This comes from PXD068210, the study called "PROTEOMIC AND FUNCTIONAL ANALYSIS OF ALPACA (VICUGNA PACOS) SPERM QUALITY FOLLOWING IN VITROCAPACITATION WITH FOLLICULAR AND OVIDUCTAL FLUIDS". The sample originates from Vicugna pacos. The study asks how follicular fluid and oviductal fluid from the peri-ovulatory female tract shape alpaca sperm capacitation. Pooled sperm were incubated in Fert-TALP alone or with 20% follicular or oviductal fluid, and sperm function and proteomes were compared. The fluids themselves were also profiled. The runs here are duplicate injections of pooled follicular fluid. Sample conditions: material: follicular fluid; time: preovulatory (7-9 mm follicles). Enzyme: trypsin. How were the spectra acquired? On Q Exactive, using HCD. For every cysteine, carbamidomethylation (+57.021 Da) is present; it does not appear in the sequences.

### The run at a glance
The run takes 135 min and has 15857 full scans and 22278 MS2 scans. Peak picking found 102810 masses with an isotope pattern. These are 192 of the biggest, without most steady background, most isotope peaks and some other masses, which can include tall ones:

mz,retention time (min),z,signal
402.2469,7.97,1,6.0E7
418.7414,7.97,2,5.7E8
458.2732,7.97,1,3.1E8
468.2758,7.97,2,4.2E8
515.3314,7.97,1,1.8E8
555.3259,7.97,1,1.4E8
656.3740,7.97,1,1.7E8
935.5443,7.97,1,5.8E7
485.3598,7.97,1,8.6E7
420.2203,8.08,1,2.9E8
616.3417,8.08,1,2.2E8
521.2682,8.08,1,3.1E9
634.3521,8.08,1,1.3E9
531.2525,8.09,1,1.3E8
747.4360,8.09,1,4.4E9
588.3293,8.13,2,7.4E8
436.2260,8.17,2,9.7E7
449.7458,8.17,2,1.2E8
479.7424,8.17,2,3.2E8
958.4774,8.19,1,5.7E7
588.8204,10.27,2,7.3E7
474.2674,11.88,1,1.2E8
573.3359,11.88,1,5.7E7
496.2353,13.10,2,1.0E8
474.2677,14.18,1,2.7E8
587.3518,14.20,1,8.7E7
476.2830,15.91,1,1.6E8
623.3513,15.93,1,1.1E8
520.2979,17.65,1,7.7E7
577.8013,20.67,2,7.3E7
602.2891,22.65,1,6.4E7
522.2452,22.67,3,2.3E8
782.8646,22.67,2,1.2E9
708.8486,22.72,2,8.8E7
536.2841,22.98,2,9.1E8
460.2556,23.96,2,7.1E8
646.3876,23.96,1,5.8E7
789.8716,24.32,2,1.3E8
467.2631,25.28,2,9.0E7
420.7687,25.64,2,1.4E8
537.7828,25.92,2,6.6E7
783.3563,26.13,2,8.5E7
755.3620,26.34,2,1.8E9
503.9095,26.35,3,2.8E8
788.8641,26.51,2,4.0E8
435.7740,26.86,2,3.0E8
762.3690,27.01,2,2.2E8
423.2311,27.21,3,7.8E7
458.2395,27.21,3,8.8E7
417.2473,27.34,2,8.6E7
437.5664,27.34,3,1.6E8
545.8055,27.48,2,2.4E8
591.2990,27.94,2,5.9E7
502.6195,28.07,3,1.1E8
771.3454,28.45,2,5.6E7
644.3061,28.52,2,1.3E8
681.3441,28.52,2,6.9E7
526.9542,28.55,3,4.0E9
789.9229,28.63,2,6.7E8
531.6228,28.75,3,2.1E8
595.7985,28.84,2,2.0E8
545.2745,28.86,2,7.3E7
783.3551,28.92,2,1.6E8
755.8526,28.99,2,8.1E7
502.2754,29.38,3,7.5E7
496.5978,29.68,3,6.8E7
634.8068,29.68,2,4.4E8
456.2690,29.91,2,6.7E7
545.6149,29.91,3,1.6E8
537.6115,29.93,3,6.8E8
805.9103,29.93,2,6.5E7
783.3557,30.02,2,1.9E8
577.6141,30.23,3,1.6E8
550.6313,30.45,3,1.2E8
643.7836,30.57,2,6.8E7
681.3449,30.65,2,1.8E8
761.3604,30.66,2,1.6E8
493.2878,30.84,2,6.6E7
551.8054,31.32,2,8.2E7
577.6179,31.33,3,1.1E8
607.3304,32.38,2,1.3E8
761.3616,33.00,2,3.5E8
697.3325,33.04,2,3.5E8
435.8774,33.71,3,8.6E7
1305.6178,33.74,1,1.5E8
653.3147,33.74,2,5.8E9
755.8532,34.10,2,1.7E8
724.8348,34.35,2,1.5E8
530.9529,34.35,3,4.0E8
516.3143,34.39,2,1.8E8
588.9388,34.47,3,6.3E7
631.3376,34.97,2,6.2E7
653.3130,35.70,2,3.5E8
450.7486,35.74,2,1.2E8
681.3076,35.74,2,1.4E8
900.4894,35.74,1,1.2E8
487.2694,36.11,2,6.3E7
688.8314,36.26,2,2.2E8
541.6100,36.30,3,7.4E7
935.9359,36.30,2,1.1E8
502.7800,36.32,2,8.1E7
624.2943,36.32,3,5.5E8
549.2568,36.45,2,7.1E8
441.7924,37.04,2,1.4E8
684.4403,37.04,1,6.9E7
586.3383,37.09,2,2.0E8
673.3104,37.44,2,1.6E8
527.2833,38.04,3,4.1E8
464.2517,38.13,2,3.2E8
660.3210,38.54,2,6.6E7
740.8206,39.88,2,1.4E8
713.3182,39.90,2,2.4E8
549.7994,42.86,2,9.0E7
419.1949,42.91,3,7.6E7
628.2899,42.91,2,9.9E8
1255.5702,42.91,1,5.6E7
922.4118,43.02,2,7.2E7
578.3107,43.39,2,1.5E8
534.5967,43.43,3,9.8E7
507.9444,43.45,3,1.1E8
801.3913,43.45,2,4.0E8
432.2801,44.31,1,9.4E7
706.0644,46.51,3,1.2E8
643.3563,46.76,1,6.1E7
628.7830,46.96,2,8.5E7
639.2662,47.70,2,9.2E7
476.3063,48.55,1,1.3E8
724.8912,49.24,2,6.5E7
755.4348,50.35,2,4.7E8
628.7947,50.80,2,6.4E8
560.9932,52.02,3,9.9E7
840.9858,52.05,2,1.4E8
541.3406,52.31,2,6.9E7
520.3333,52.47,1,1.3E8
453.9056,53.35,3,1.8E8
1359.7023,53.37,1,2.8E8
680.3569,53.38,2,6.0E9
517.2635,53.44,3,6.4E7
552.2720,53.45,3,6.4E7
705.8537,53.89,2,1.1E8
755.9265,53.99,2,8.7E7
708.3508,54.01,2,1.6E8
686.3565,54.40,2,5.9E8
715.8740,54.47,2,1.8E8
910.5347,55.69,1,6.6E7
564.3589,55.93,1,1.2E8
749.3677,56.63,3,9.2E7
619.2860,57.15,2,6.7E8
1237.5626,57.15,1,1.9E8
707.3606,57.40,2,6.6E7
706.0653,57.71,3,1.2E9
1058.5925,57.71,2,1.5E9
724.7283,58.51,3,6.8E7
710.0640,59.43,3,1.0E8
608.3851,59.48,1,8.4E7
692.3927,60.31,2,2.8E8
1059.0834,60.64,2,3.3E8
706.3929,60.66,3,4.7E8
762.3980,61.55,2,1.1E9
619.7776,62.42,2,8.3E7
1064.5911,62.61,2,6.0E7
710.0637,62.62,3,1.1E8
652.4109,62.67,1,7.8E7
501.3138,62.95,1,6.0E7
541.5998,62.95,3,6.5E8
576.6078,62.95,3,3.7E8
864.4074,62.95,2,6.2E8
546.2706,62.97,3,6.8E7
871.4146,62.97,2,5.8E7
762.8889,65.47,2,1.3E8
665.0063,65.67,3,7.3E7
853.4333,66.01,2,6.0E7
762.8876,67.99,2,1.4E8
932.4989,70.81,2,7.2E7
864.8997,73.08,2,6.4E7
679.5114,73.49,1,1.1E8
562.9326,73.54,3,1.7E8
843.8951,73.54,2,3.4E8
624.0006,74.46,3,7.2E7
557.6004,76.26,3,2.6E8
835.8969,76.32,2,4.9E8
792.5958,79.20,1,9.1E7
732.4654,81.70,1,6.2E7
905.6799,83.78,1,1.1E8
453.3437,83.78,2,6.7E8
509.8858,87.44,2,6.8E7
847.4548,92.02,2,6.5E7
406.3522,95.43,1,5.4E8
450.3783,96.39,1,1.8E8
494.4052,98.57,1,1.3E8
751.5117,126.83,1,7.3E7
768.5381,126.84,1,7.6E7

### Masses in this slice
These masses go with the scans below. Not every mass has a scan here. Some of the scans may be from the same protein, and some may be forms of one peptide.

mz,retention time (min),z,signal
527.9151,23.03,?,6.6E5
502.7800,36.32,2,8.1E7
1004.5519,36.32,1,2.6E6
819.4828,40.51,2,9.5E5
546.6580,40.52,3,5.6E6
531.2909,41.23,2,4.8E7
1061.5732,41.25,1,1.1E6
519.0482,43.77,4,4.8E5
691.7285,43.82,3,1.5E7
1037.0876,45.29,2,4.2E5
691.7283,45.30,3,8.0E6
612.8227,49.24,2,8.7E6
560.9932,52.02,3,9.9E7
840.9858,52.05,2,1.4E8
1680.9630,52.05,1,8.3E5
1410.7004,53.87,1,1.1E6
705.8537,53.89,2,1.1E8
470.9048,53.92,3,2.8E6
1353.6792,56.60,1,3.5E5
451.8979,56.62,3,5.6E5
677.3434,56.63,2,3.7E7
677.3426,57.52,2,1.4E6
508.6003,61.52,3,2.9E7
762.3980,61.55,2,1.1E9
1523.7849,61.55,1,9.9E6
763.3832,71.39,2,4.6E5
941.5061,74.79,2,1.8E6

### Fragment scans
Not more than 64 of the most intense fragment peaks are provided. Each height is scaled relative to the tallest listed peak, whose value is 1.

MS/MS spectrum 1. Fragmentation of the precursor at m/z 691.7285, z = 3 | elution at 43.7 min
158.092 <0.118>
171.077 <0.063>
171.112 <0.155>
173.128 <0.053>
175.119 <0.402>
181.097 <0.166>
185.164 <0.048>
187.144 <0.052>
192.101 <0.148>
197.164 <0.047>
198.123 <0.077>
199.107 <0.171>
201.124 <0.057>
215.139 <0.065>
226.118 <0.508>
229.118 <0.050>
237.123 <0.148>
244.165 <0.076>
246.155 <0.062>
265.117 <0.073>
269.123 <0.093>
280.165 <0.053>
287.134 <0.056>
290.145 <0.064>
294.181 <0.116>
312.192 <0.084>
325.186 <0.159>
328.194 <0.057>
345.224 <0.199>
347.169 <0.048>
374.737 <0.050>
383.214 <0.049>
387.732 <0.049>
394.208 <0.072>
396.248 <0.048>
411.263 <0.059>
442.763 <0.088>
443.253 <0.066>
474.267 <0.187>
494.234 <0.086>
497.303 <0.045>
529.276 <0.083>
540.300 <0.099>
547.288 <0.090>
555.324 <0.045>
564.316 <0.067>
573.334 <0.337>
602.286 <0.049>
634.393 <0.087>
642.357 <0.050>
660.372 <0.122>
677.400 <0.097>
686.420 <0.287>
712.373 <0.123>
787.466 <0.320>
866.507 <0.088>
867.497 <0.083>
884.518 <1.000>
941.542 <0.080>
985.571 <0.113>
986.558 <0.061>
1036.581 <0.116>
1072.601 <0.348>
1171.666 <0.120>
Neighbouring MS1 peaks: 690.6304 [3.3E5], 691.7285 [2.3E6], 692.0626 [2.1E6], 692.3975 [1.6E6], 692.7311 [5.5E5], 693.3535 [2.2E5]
Best match: YTKK[Carbamyl]LPQVSTPTLVEVAR
Estimated confidence: leaning, 65%
Runners-up: YTK[Carbamyl]KLPQVSTPTLVEVAR - doubtful, 20%; [Carbamyl]-YTKKLPQVSTPTLVEVAR - doubtful, 5%
Assigned peaks for the first candidate:
- y8, 884.518
- internal PQ, 226.118
- y1, 175.119
- y10, 1072.601
- y5, 573.334
- y7, 787.466
- y6, 686.420
- y3, 345.224
- y4, 474.267
- internal TP, 199.107
- internal TP-H2O, 181.097
- internal PQV, 325.186
- internal VA, 171.112
- a2, 237.123
- b5-NH3, 660.372
- y11, 1171.666
- y1-NH3, 158.092
- internal PTL-H2O, 294.181
- y9, 985.571
- internal PTLVE, 540.300
- b5, 677.400
- b4-NH3, 547.288
- y8-H2O, 866.507
- y8^2+, 442.763
- internal PTL, 312.192
- y8-NH3, 867.497
- internal PQ-CO, 198.123
- b2, 265.117
- b4, 564.316
- internal TLVE, 443.253
- internal TL, 215.139
- y2, 246.155
- internal PTLV, 411.263
- internal VE-CO, 201.124
- y3-NH3, 328.194
- internal TL-CO, 187.144
- internal VE, 229.118
- b6^2+, 387.732
- y5-H2O, 555.324

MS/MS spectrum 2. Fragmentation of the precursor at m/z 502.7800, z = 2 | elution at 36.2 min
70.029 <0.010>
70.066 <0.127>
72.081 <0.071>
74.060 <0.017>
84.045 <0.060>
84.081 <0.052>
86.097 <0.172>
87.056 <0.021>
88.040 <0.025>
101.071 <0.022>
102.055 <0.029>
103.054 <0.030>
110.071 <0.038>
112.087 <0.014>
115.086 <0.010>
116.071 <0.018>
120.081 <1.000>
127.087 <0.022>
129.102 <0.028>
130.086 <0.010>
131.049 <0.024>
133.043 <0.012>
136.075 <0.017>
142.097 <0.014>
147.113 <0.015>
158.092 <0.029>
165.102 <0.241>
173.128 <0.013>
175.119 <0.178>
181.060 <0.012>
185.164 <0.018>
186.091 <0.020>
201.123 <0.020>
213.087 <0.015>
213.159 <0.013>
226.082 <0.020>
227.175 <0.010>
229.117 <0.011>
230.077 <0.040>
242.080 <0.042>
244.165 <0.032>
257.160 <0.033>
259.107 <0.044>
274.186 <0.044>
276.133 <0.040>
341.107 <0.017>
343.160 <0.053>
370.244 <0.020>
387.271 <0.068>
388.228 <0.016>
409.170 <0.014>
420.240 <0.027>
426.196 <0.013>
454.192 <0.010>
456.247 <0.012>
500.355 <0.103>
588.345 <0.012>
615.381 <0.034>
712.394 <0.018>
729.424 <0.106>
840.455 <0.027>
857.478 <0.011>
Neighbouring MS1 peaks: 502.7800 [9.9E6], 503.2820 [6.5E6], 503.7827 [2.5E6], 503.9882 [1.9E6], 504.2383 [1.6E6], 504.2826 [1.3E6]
Best match: FQNDILVR
Estimated confidence: confident, 99%
Assigned peaks:
- imm. F, 120.081
- y1, 175.119
- imm. L/I, 86.097
- y6, 729.424
- y4, 500.355
- imm. V, 72.081
- y3, 387.271
- imm. Q-NH3, 84.045
- internal NDI, 343.160
- y2, 274.186
- b2-NH3, 259.107
- b2, 276.133
- internal ND, 230.077
- y5, 615.381
- y2-NH3, 257.160
- y1-NH3, 158.092
- y7-H2O^2+, 420.240
- y7-NH3, 840.455
- imm. D, 88.040
- imm. Q, 101.071
- imm. N, 87.056
- internal DI-CO, 201.123
- y3-NH3, 370.244
- internal LV-CO, 185.164
- y6-NH3, 712.394
- imm. R-NH3, 112.087
- internal LV, 213.159
- internal NDIL, 456.247
- y7, 857.478
- internal DI, 229.117
- internal IL, 227.175

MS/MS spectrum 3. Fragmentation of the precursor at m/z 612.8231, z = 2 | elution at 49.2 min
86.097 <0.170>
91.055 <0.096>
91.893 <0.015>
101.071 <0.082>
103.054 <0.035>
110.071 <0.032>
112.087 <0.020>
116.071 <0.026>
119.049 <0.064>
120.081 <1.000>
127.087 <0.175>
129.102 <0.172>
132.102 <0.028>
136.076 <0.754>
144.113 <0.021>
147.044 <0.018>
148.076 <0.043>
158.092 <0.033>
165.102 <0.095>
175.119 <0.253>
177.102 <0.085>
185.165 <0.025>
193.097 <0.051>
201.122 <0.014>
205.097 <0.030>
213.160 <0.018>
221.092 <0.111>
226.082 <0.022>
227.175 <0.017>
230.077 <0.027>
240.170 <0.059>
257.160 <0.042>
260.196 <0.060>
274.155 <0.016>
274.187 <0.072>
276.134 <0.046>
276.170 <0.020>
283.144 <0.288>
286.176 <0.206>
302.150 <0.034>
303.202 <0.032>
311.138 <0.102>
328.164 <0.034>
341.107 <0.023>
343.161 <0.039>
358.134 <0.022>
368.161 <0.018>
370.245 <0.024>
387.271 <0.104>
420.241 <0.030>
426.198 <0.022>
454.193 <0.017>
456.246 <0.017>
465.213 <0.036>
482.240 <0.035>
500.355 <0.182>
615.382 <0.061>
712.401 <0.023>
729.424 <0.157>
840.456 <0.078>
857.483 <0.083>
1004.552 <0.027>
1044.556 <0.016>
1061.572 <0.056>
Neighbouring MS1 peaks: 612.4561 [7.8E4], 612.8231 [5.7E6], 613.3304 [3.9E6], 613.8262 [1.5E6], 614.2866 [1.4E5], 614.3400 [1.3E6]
Relative to scan 2, this peptide measures about 220.09 Da heavier. Shared peaks include scan 2's y1, y2, y3, y4, y5, y6 and y7.
Best match: YGFQNDILVR
Estimated confidence: confident, 99%
Assigned peaks:
- imm. F, 120.081
- imm. Y, 136.076
- y1, 175.119
- y4, 500.355
- imm. L/I, 86.097
- y6, 729.424
- b2, 221.092
- y3, 387.271
- internal GF-CO, 177.102
- y7, 857.483
- imm. Q, 101.071
- y7-NH3, 840.456
- y2, 274.187
- y5, 615.382
- y9, 1061.572
- a2, 193.097
- internal FQ, 276.134
- y2-NH3, 257.160
- internal NDI, 343.161
- y1-NH3, 158.092
- internal GF, 205.097
- y7-H2O^2+, 420.241
- y8, 1004.552
- internal ND, 230.077
- internal LV-CO, 185.165
- y3-NH3, 370.245
- y6-NH3, 712.401
- internal QND, 358.134
- imm. R-NH3, 112.087
- internal LV, 213.160
- b3, 368.161
- internal IL, 227.175
- internal NDIL, 456.246

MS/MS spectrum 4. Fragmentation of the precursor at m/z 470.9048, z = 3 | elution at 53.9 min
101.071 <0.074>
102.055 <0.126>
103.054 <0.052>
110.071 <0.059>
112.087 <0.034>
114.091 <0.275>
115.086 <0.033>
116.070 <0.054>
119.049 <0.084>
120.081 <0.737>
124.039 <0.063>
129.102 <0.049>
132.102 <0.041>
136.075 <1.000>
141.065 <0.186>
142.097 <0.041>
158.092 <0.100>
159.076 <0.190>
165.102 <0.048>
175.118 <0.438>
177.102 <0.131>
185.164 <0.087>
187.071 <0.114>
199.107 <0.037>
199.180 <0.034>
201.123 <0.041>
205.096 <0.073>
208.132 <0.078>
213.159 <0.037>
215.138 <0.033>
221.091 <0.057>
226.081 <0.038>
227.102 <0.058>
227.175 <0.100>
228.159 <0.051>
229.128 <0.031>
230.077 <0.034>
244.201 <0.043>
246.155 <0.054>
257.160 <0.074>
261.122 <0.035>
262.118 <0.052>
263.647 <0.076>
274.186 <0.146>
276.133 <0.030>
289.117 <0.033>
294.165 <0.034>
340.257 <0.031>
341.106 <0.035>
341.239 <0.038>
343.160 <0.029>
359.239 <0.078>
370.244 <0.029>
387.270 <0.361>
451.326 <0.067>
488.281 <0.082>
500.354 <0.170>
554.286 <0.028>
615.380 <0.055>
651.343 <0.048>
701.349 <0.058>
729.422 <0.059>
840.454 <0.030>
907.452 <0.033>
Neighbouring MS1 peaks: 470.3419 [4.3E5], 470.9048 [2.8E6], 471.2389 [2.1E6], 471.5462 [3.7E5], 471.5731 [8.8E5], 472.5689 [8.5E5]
Against scan 3, the neutral mass is about 186.06 Da heavier. The peaks in common include scan 3's y1, y2, y3, y4, y5 and y6.
Best match: GEYGFQNDILVR
Estimated confidence: confident, 99%
Assigned peaks:
- imm. Y, 136.075
- imm. F, 120.081
- y1, 175.118
- y3, 387.270
- a2, 159.076
- y4, 500.354
- y2, 274.186
- internal GF-CO, 177.102
- imm. E, 102.055
- b2, 187.071
- internal IL, 227.175
- y1-NH3, 158.092
- internal LV-CO, 185.164
- y2-NH3, 257.160
- imm. Q, 101.071
- internal GF, 205.096
- y6, 729.422
- internal YG, 221.091
- y5, 615.380
- internal LV, 213.159
- imm. R-NH3, 112.087
- internal ND, 230.077
- internal IL-CO, 199.180
- internal FQ, 276.133
- y7-NH3, 840.454
- y3-NH3, 370.244
- internal NDI, 343.160

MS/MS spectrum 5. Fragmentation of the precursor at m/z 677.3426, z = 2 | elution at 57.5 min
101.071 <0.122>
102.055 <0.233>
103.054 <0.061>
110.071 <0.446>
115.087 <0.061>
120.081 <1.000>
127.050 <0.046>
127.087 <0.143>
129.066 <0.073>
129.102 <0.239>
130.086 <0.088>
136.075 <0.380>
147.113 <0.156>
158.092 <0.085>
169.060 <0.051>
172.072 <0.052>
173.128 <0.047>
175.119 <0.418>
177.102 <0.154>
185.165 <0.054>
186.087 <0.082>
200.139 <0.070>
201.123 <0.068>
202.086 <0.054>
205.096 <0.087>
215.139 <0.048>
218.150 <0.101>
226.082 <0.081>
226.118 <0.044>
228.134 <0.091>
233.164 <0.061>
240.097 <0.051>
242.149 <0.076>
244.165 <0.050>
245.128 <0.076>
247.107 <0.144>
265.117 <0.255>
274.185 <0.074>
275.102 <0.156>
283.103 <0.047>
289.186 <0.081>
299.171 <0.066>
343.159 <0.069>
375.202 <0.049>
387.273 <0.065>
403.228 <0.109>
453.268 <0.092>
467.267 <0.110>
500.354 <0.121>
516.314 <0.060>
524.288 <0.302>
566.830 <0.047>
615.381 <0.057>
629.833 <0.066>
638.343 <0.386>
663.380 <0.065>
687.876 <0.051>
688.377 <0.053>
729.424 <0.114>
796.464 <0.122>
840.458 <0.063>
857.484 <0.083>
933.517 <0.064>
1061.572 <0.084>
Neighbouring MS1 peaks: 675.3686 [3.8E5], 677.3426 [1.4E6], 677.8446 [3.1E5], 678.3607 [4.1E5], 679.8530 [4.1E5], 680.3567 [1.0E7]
Relative to scan 4, the neutral mass is about 57.02 Da lighter. The peaks in common include scan 4's y1, y2, y3, y4, y5 and y6.
Best match: EYGFQNDILVR
Estimated confidence: confident, 99%
Assigned peaks:
- imm. F, 120.081
- y1, 175.119
- imm. Y, 136.075
- a2, 265.117
- a1, 102.055
- b2-H2O, 275.102
- imm. Q, 101.071
- y4, 500.354
- y6, 729.424
- y1-NH3, 158.092
- y9, 1061.572
- y7, 857.484
- y2, 274.185
- internal NDI, 343.159
- y3, 387.273
- y7-NH3, 840.458
- y5, 615.381

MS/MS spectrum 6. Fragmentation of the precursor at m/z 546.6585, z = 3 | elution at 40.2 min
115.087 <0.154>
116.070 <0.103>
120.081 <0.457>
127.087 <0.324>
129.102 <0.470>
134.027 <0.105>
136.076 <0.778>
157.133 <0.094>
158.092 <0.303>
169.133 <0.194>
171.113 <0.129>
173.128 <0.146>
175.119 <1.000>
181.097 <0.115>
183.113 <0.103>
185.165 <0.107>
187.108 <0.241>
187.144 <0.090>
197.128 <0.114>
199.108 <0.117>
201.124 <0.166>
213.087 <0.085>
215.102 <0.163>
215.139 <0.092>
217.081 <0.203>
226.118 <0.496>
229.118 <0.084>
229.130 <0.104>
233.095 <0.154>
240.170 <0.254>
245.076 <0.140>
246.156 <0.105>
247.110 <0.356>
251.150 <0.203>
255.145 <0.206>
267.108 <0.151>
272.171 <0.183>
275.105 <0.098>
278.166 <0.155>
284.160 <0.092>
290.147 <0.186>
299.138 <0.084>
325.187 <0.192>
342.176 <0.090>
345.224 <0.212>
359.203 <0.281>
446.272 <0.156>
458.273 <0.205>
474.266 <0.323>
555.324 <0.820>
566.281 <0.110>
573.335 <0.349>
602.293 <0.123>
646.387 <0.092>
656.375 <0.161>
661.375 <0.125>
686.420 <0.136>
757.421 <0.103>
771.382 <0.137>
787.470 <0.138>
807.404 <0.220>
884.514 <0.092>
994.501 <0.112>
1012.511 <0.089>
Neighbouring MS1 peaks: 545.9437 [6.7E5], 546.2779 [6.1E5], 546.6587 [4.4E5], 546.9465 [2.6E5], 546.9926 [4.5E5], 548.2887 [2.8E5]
Best match: KLPQVSTPTLVEVAR
Estimated confidence: confident, 99%
Assigned peaks:
- y1, 175.119
- y5-H2O, 555.324
- y5, 573.335
- y4, 474.266
- y1-NH3, 158.092
- y3, 345.224
- internal PQV, 325.187
- y5-H2O^2+, 278.166
- y7, 787.470
- y6, 686.420
- y2, 246.156
- y2-NH3, 229.130
- y8, 884.514

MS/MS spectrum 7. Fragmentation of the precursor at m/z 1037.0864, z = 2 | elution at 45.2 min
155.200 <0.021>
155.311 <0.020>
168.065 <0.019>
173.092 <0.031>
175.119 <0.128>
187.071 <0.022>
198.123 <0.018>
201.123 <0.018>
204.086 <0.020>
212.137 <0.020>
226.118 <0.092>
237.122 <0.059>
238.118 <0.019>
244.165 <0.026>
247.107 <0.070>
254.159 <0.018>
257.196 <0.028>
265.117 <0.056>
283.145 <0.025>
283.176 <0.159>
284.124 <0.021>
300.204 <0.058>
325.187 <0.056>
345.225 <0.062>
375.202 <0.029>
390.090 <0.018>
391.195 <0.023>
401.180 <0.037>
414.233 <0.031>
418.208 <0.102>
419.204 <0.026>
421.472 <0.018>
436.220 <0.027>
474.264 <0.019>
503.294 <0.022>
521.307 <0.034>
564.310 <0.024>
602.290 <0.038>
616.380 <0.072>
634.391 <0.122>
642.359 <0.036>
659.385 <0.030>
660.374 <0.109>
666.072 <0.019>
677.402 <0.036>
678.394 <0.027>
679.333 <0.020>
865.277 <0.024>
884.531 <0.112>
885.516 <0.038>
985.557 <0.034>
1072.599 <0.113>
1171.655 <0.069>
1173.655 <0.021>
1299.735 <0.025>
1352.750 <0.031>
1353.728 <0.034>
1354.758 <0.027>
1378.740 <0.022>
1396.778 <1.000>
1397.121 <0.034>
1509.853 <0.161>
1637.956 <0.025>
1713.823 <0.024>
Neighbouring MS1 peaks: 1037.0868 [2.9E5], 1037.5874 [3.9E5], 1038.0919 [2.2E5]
Compared with scan 6, this peptide measures about 435.20 Da heavier. Shared peaks include that scan's y1, y3, y4 and y8.
Best match: YTK[Carbamyl]KLPQVSTPTLVEVAR
Estimated confidence: fairly confident, 90%
Assigned peaks:
- y13, 1396.778
- y14, 1509.853
- y1, 175.119
- y10, 1072.599
- y8, 884.531
- b5-NH3, 660.374
- b3-H2O, 418.208
- internal PQ, 226.118
- b2-H2O, 247.107
- y11, 1171.655
- y3, 345.225
- a2, 237.122
- internal K[Carbamyl]K, 300.204
- internal PQV, 325.187
- b2, 265.117
- b5, 677.402
- y9, 985.557
- b5-H2O, 659.385
- b3, 436.220
- y12, 1299.735
- y15, 1637.956
- b4, 564.310
- y4, 474.264
- internal PQ-CO, 198.123

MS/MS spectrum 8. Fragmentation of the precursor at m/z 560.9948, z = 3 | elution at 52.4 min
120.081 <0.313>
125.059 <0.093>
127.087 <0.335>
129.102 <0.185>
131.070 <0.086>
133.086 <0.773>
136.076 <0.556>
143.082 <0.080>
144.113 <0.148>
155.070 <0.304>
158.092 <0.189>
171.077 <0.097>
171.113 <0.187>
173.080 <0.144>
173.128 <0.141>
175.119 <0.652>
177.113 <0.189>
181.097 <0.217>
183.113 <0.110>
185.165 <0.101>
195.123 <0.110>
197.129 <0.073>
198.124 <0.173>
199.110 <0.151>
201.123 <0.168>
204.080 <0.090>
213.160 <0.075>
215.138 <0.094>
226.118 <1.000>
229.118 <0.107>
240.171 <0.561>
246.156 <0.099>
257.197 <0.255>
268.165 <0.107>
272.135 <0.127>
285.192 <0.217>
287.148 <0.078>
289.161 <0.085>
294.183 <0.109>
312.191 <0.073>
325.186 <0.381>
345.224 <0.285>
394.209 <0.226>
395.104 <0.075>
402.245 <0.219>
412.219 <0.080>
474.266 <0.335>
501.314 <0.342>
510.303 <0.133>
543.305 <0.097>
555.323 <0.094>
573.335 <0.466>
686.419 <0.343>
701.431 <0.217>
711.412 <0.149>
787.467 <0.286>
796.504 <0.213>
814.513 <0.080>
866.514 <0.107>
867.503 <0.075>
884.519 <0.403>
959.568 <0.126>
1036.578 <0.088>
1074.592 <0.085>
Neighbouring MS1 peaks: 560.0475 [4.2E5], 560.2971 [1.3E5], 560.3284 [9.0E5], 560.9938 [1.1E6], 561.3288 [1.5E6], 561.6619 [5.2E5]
Against scan 6, the neutral mass is about 43.01 Da heavier. The peaks in common include scan 6's y1, y2, y3, y4, y5, y6, y7 and y8.
Best match: K[Carbamyl]LPQVSTPTLVEVAR
Estimated confidence: fairly confident, 85%
Runners-up: [Carbamyl]-KLPQVSTPTLVEVAR - doubtful, 5%
Assigned peaks for the first candidate:
- y1, 175.119
- y5, 573.335
- y8, 884.519
- internal PQV, 325.186
- y6, 686.419
- y4, 474.266
- y7, 787.467
- y3, 345.224
- a2, 257.197
- b2, 285.192
- y1-NH3, 158.092
- a1, 144.113
- b4, 510.303
- b3-NH3^2+, 183.113
- internal PTL-H2O, 294.183
- y8-H2O, 866.514
- b2-NH3, 268.165
- y2, 246.156
- p-NH3^3+, 555.323
- internal PQVS, 412.219
- internal PTL, 312.191

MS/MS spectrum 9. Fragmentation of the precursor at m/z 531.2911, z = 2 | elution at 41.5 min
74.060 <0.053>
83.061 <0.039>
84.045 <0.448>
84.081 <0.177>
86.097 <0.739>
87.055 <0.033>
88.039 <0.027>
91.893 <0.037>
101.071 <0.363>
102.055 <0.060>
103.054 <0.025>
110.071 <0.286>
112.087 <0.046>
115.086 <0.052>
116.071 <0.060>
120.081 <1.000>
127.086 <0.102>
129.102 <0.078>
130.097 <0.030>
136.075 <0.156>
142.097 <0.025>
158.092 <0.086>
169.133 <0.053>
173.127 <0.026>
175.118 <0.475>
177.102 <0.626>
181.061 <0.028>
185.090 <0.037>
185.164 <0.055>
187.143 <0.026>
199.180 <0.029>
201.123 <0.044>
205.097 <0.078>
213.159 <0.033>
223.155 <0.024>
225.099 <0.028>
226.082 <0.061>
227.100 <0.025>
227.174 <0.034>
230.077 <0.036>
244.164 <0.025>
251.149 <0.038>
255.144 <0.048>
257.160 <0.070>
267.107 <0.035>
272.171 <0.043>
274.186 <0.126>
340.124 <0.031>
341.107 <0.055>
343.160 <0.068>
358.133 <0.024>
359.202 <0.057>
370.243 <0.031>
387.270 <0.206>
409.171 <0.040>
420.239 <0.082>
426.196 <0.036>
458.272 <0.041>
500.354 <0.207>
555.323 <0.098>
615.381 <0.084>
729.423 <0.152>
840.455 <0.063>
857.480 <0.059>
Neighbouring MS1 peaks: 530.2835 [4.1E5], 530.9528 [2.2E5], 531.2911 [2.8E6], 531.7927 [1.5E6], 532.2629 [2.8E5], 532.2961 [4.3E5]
Against scan 2, the neutral mass is about 57.02 Da heavier. Shared peaks include that scan's y1, y2, y3, y4, y5, y6 and y7.
Best match: GFQNDILVR
Estimated confidence: confident, 99%
Assigned peaks:
- imm. F, 120.081
- imm. L/I, 86.097
- a2, 177.102
- y1, 175.118
- imm. Q-NH3, 84.045
- imm. Q, 101.071
- y4, 500.354
- y3, 387.270
- y6, 729.423
- y2, 274.186
- y1-NH3, 158.092
- y5, 615.381
- y7-H2O^2+, 420.239
- b2, 205.097
- y2-NH3, 257.160
- internal NDI, 343.160
- y7-NH3, 840.455
- y7, 857.480
- internal LV-CO, 185.164
- imm. R-NH3, 112.087
- internal ND, 230.077
- internal IL, 227.174
- imm. N, 87.055
- internal LV, 213.159
- y3-NH3, 370.243
- internal IL-CO, 199.180
- imm. D, 88.039
- internal QND, 358.133

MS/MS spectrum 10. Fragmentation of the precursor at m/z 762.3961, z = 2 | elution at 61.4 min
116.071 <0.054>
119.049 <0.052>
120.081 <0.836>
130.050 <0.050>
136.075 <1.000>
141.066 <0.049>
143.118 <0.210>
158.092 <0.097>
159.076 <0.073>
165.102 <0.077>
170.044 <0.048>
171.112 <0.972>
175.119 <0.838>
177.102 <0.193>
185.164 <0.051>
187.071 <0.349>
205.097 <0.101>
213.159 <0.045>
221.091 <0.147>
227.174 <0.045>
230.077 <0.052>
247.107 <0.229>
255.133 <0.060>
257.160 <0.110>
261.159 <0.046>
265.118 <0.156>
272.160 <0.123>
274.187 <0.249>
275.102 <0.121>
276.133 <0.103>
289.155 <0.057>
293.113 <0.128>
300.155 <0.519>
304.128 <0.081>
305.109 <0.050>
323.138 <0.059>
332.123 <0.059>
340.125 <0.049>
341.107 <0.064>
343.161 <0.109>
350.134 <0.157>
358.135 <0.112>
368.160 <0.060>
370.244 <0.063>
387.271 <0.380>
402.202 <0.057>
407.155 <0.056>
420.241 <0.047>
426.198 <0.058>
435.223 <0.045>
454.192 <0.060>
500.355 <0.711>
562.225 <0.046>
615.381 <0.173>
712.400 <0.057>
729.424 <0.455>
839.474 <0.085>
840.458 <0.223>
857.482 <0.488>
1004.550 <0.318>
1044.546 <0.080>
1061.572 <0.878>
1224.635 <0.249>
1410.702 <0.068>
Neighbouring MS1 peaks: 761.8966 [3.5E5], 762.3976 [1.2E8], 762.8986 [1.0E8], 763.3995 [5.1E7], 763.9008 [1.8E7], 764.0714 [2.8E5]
Compared with scan 4, this peptide measures about 113.09 Da heavier. Recurring here: scan 4's y1, y2, y3, y4, y5 and y6. Shifted by that mass: scan 4's b2 to 300.155 (b3 here).
Best match: LGEYGFQNDILVR
Estimated confidence: confident, 99%
Assigned peaks:
- imm. Y, 136.075
- b2, 171.112
- y9, 1061.572
- y1, 175.119
- imm. F, 120.081
- y4, 500.355
- b3, 300.155
- y7, 857.482
- y6, 729.424
- y3, 387.271
- internal GE, 187.071
- y8, 1004.550
- y2, 274.187
- y10, 1224.635
- y7-NH3, 840.458
- a2, 143.118
- internal GF-CO, 177.102
- y5, 615.381
- internal GEY, 350.134
- internal EY-CO, 265.118
- internal YG, 221.091
- internal EY, 293.113
- a3, 272.160
- internal EY-H2O, 275.102
- internal QND, 358.135
- y2-NH3, 257.160
- internal NDI, 343.161
- internal FQ, 276.133
- internal GF, 205.097
- y1-NH3, 158.092
- y7-H2O, 839.474
- y9-NH3, 1044.546
- internal GE-CO, 159.076
- y12, 1410.702
- y3-NH3, 370.244
- internal YGF, 368.160
- internal GEY-H2O, 332.123
- y6-NH3, 712.400
- internal GEYG, 407.155
- internal ND, 230.077
- internal LV-CO, 185.164
- y7-H2O^2+, 420.241
- internal LV, 213.159
- internal IL, 227.174

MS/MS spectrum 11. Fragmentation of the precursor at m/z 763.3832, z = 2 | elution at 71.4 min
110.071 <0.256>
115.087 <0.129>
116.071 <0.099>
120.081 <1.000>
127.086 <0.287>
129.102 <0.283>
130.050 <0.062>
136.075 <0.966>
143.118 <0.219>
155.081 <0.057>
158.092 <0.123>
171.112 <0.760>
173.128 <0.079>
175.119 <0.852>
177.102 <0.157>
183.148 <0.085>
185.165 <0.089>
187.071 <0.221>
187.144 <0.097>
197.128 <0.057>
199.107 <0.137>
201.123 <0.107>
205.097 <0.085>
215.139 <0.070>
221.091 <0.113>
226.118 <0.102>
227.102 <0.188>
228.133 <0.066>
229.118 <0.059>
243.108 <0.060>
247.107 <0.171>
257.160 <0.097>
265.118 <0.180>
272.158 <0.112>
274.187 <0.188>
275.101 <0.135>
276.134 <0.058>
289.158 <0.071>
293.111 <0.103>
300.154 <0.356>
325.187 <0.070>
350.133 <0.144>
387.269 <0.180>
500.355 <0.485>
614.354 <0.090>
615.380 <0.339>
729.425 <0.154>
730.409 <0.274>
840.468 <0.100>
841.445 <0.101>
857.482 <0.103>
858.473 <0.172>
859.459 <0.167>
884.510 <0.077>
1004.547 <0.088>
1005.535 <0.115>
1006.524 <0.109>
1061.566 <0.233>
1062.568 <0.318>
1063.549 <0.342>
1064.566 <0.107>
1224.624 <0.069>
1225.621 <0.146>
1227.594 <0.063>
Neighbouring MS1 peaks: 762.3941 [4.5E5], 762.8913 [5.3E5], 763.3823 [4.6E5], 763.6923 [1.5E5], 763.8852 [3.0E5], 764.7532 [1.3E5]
Best match: LGEYGFQN[Deamidated]DILVR isolated at M+1
Estimated confidence: leaning, 80%
Runners-up: LGEYGFQ[Deamidated]NDILVR isolated at M+1 - doubtful, 10%
Assigned peaks for the first candidate:
- imm. F, 120.081
- imm. Y, 136.075
- y1, 175.119
- b2, 171.112
- y4, 500.355
- b3, 300.154
- y5, 615.380
- y6, 730.409
- internal GE, 187.071
- a2, 143.118
- y2, 274.187
- internal EY-CO, 265.118
- y3, 387.269
- y7, 858.473
- internal GF-CO, 177.102
- y10, 1225.621
- internal GEY, 350.133
- internal EY-H2O, 275.101
- y1-NH3, 158.092
- y8, 1005.535
- internal YG, 221.091
- a3, 272.158
- internal DI-CO, 201.123
- internal EY, 293.111
- y7-NH3, 841.445
- y2-NH3, 257.160
- internal GF, 205.097
- internal DI, 229.118
- internal FQ, 276.134

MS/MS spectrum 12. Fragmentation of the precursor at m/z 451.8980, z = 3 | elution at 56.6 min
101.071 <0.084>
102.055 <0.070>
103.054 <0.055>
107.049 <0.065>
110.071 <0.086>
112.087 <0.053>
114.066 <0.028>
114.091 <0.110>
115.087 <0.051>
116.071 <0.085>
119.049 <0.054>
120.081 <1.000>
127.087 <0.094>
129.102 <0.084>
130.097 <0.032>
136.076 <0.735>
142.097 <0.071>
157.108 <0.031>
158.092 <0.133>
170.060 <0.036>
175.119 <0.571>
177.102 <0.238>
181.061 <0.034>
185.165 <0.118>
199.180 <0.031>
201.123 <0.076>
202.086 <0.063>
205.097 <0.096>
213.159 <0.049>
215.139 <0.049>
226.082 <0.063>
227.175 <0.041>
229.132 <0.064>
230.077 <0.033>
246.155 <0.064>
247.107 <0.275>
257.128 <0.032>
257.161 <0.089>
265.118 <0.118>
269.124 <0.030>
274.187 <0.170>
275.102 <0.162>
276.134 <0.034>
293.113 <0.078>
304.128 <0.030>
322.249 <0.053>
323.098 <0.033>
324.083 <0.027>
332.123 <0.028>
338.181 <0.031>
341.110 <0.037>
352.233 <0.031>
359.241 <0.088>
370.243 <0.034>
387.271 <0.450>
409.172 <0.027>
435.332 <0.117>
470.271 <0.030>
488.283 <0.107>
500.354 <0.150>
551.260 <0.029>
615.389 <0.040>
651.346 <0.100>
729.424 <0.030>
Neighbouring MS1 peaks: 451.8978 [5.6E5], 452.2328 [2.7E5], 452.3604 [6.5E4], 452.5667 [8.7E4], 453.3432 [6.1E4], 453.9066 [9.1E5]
The same neutral mass as scan 5, in a different charge state. Recurring here: that scan's y1, y2, y3, y4 and y6.
Best match: EYGFQNDILVR
Estimated confidence: confident, 99%
Assigned peaks:
- imm. F, 120.081
- imm. Y, 136.076
- y1, 175.119
- y3, 387.271
- internal GF-CO, 177.102
- y2, 274.187
- b2-H2O, 275.102
- y4, 500.354
- y1-NH3, 158.092
- internal LV-CO, 185.165
- a2, 265.118
- internal GF, 205.097
- y2-NH3, 257.161
- imm. Q, 101.071
- b2, 293.113
- a1, 102.055
- imm. R-NH3, 112.087
- internal LV, 213.159
- internal IL, 227.175
- y3-NH3, 370.243
- internal FQ, 276.134
- internal ND, 230.077
- y1-H2O, 157.108
- internal IL-CO, 199.180
- y6, 729.424
- b3-H2O, 332.123

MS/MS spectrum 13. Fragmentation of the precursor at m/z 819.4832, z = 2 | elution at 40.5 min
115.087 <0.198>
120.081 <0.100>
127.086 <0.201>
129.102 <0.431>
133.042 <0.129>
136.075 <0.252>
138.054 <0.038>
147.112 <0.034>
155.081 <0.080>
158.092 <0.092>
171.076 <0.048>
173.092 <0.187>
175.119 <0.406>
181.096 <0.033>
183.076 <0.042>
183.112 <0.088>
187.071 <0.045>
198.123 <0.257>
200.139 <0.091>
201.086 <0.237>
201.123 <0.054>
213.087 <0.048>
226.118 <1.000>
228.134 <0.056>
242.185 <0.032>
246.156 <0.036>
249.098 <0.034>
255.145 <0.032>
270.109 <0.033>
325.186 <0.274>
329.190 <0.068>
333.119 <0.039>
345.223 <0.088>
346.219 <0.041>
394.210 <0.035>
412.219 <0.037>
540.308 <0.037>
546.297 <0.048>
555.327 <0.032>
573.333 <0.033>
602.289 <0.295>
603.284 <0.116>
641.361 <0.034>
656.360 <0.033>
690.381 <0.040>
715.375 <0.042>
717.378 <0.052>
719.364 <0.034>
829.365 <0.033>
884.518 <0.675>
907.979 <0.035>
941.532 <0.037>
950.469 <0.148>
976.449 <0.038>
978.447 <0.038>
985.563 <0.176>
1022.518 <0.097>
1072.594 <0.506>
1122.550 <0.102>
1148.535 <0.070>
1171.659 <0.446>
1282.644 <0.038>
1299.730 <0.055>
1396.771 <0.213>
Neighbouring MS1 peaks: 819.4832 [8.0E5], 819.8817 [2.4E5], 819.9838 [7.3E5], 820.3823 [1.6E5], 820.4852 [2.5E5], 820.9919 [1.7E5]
The same neutral mass as scan 6, in a different charge state and at about the same time. The peaks in common include that scan's y1, y2, y3, y5 and y8.
Best match: KLPQVSTPTLVEVAR
Estimated confidence: confident, 99%
Assigned peaks:
- y8, 884.518
- y10, 1072.594
- y11, 1171.659
- y1, 175.119
- internal PQV, 325.186
- y13, 1396.771
- y9, 985.563
- y1-NH3, 158.092
- y3, 345.223
- y12, 1299.730
- y13-NH3^2+, 690.381
- internal PQVS, 412.219
- y2, 246.156
- y12-H2O^2+, 641.361
- y5, 573.333
- b2, 242.185
- y5-H2O, 555.327

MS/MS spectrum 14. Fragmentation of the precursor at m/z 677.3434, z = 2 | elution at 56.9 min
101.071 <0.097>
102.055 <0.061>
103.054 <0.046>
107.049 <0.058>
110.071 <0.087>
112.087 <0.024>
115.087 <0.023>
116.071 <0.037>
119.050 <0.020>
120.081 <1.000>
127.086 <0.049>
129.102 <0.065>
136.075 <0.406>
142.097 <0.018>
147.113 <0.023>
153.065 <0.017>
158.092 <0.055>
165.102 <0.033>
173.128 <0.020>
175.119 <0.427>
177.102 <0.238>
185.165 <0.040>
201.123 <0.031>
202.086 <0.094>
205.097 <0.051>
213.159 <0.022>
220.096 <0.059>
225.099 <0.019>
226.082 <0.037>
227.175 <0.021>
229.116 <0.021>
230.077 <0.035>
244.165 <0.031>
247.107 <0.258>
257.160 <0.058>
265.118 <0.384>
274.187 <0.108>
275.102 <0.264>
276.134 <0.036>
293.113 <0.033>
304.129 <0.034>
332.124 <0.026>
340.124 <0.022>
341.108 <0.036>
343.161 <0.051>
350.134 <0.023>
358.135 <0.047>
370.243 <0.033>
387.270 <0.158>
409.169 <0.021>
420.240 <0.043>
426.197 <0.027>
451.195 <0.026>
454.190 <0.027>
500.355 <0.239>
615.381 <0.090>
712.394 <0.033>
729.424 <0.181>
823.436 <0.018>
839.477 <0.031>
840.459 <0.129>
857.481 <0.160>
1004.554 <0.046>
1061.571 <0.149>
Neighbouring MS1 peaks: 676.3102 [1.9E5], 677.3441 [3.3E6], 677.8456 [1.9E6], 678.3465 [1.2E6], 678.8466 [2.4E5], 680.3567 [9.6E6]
The same neutral mass as scan 12, at another charge and at about the same time. Recurring here: scan 12's b2, y1, y2, y3, y4 and y6.
Best match: EYGFQNDILVR
Estimated confidence: confident, 99%
Assigned peaks:
- imm. F, 120.081
- y1, 175.119
- imm. Y, 136.075
- a2, 265.118
- b2-H2O, 275.102
- y4, 500.355
- internal GF-CO, 177.102
- y6, 729.424
- y7, 857.481
- y3, 387.270
- y9, 1061.571
- y7-NH3, 840.459
- y2, 274.187
- imm. Q, 101.071
- y5, 615.381
- a1, 102.055
- y2-NH3, 257.160
- y1-NH3, 158.092
- internal GF, 205.097
- internal NDI, 343.161
- internal QND, 358.135
- y8, 1004.554
- y7-H2O^2+, 420.240
- internal LV-CO, 185.165
- internal FQ, 276.134
- internal ND, 230.077
- b2, 293.113
- y3-NH3, 370.243
- y6-NH3, 712.394
- y7-H2O, 839.477
- internal DI-CO, 201.123
- b3-H2O, 332.124
- imm. R-NH3, 112.087
- b3, 350.134
- internal LV, 213.159
- internal IL, 227.175
- internal DI, 229.116

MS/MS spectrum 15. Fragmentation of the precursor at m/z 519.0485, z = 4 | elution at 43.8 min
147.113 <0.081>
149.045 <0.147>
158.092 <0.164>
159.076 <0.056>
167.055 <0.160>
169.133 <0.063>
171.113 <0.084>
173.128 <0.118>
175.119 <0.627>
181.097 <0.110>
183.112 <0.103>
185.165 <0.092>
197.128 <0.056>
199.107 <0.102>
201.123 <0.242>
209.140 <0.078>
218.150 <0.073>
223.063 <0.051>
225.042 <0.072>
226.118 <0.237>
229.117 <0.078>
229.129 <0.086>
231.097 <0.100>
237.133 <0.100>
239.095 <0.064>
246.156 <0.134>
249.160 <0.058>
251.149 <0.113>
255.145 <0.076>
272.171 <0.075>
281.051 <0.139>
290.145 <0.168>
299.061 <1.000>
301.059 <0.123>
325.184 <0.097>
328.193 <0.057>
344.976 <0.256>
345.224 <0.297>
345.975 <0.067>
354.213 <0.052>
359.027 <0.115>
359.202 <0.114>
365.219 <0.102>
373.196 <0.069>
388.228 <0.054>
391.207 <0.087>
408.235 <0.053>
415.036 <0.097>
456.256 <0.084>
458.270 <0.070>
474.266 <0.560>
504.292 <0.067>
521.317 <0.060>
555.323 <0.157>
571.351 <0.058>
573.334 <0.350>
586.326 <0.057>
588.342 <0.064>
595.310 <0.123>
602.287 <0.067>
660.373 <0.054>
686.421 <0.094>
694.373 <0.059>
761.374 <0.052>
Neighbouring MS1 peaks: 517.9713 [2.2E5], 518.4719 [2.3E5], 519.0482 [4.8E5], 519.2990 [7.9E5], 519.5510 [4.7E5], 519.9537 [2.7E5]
Best match: [Carbamyl]-YTKKLPQVSTPTLVEVAR
Estimated confidence: doubtful, 20%
Runners-up: YTK[Carbamyl]KLPQVSTPTLVEVAR - doubtful, 10%; YTKK[Carbamyl]LPQVSTPTLVEVAR - doubtful, 5%
Assigned peaks for the first candidate:
- y1, 175.119
- y4, 474.266
- y5, 573.334
- y3, 345.224
- y1-NH3, 158.092
- y5-H2O, 555.323
- y2, 246.156
- internal PQV, 325.184
- y6, 686.421
- y2-NH3, 229.129
- y4-H2O, 456.256
- y3-NH3, 328.193
- b10-H2O^2+, 586.326
- b5-NH3, 660.373

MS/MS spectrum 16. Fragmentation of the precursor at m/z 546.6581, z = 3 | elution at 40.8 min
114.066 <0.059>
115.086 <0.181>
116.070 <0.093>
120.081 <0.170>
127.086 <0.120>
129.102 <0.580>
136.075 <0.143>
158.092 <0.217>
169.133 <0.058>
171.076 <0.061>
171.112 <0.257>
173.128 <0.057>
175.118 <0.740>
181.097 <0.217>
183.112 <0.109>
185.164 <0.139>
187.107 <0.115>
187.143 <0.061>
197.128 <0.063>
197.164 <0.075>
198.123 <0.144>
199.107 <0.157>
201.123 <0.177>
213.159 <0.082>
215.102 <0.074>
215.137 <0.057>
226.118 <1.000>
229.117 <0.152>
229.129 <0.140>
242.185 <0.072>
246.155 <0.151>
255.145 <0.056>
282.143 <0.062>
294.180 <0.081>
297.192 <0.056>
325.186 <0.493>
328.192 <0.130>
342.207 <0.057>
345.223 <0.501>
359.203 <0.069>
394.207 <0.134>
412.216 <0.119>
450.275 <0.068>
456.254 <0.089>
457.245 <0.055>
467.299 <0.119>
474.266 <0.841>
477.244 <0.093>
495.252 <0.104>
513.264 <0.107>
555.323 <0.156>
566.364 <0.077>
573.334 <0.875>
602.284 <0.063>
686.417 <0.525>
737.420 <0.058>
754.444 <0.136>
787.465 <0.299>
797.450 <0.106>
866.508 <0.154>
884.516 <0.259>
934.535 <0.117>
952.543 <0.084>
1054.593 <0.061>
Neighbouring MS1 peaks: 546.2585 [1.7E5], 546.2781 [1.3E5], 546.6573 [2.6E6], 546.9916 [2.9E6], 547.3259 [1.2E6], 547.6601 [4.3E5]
Same neutral mass as scan 13, in a different charge state and at about the same time. Shared peaks include scan 13's b2, y1, y2, y3, y5 and y8.
Best match: KLPQVSTPTLVEVAR
Estimated confidence: confident, 99%
Assigned peaks:
- internal PQ, 226.118
- y5, 573.334
- y4, 474.266
- y1, 175.118
- y6, 686.417
- y3, 345.223
- internal PQV, 325.186
- y7, 787.465
- y8, 884.516
- internal VA, 171.112
- internal TP-H2O, 181.097
- y1-NH3, 158.092
- internal VE-CO, 201.123
- internal TP, 199.107
- y5-H2O, 555.323
- y8-H2O, 866.508
- internal VE, 229.117
- y2, 246.155
- internal PQ-CO, 198.123
- y2-NH3, 229.129
- internal LV-CO, 185.164
- b7, 754.444
- internal PQVS, 412.216
- b4, 467.299
- b9-H2O, 934.535
- internal VS, 187.107
- internal PQVST, 513.264
- y4-H2O, 456.254
- b9, 952.543
- internal LV, 213.159
- b5, 566.364
- b2, 242.185
- internal TL-H2O, 197.128
- internal TL-CO, 187.143
- y10-H2O, 1054.593
- b7-NH3, 737.420
- internal TL, 215.137

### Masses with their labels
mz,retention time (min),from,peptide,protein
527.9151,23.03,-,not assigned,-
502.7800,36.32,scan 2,FQNDILVR,ALB
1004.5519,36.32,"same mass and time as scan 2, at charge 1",FQNDILVR,ALB
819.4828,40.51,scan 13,KLPQVSTPTLVEVAR,ALB
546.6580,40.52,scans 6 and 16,KLPQVSTPTLVEVAR,ALB
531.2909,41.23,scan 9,GFQNDILVR,ALB
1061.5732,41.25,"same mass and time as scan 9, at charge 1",GFQNDILVR,ALB
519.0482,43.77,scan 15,[Carbamyl]-YTKKLPQVSTPTLVEVAR (only a guess),"ALB, if the peptide is right"
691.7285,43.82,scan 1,YTKK[Carbamyl]LPQVSTPTLVEVAR (site uncertain),ALB
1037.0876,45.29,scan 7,YTK[Carbamyl]KLPQVSTPTLVEVAR,ALB
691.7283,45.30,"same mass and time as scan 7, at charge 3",YTK[Carbamyl]KLPQVSTPTLVEVAR,ALB
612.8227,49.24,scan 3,YGFQNDILVR,ALB
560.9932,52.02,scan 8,K[Carbamyl]LPQVSTPTLVEVAR (site uncertain),ALB
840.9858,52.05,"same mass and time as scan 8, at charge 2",K[Carbamyl]LPQVSTPTLVEVAR (site uncertain),ALB
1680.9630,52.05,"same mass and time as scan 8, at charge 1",K[Carbamyl]LPQVSTPTLVEVAR (site uncertain),ALB
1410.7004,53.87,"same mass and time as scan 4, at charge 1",GEYGFQNDILVR,ALB
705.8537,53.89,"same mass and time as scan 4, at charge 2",GEYGFQNDILVR,ALB
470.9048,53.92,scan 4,GEYGFQNDILVR,ALB
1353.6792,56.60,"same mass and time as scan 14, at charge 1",EYGFQNDILVR,ALB
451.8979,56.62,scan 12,EYGFQNDILVR,ALB
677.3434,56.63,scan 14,EYGFQNDILVR,ALB
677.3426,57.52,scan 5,EYGFQNDILVR,ALB
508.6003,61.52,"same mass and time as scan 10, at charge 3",LGEYGFQNDILVR,ALB
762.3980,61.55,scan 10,LGEYGFQNDILVR,ALB
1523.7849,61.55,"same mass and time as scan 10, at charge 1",LGEYGFQNDILVR,ALB
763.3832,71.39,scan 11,LGEYGFQN[Deamidated]DILVR isolated at M+1 (uncertain),ALB
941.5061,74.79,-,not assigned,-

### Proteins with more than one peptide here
- Scans 1, 2, 3, 4, 5, 6, 7, 8, 9, 10, 11, 12, 13, 14 and 16: 8 peptides of Albumin (ALB, A0A6I9IHM8). These scans cover residues 421-451 of its 607 residues. Scan 15 may belong here too.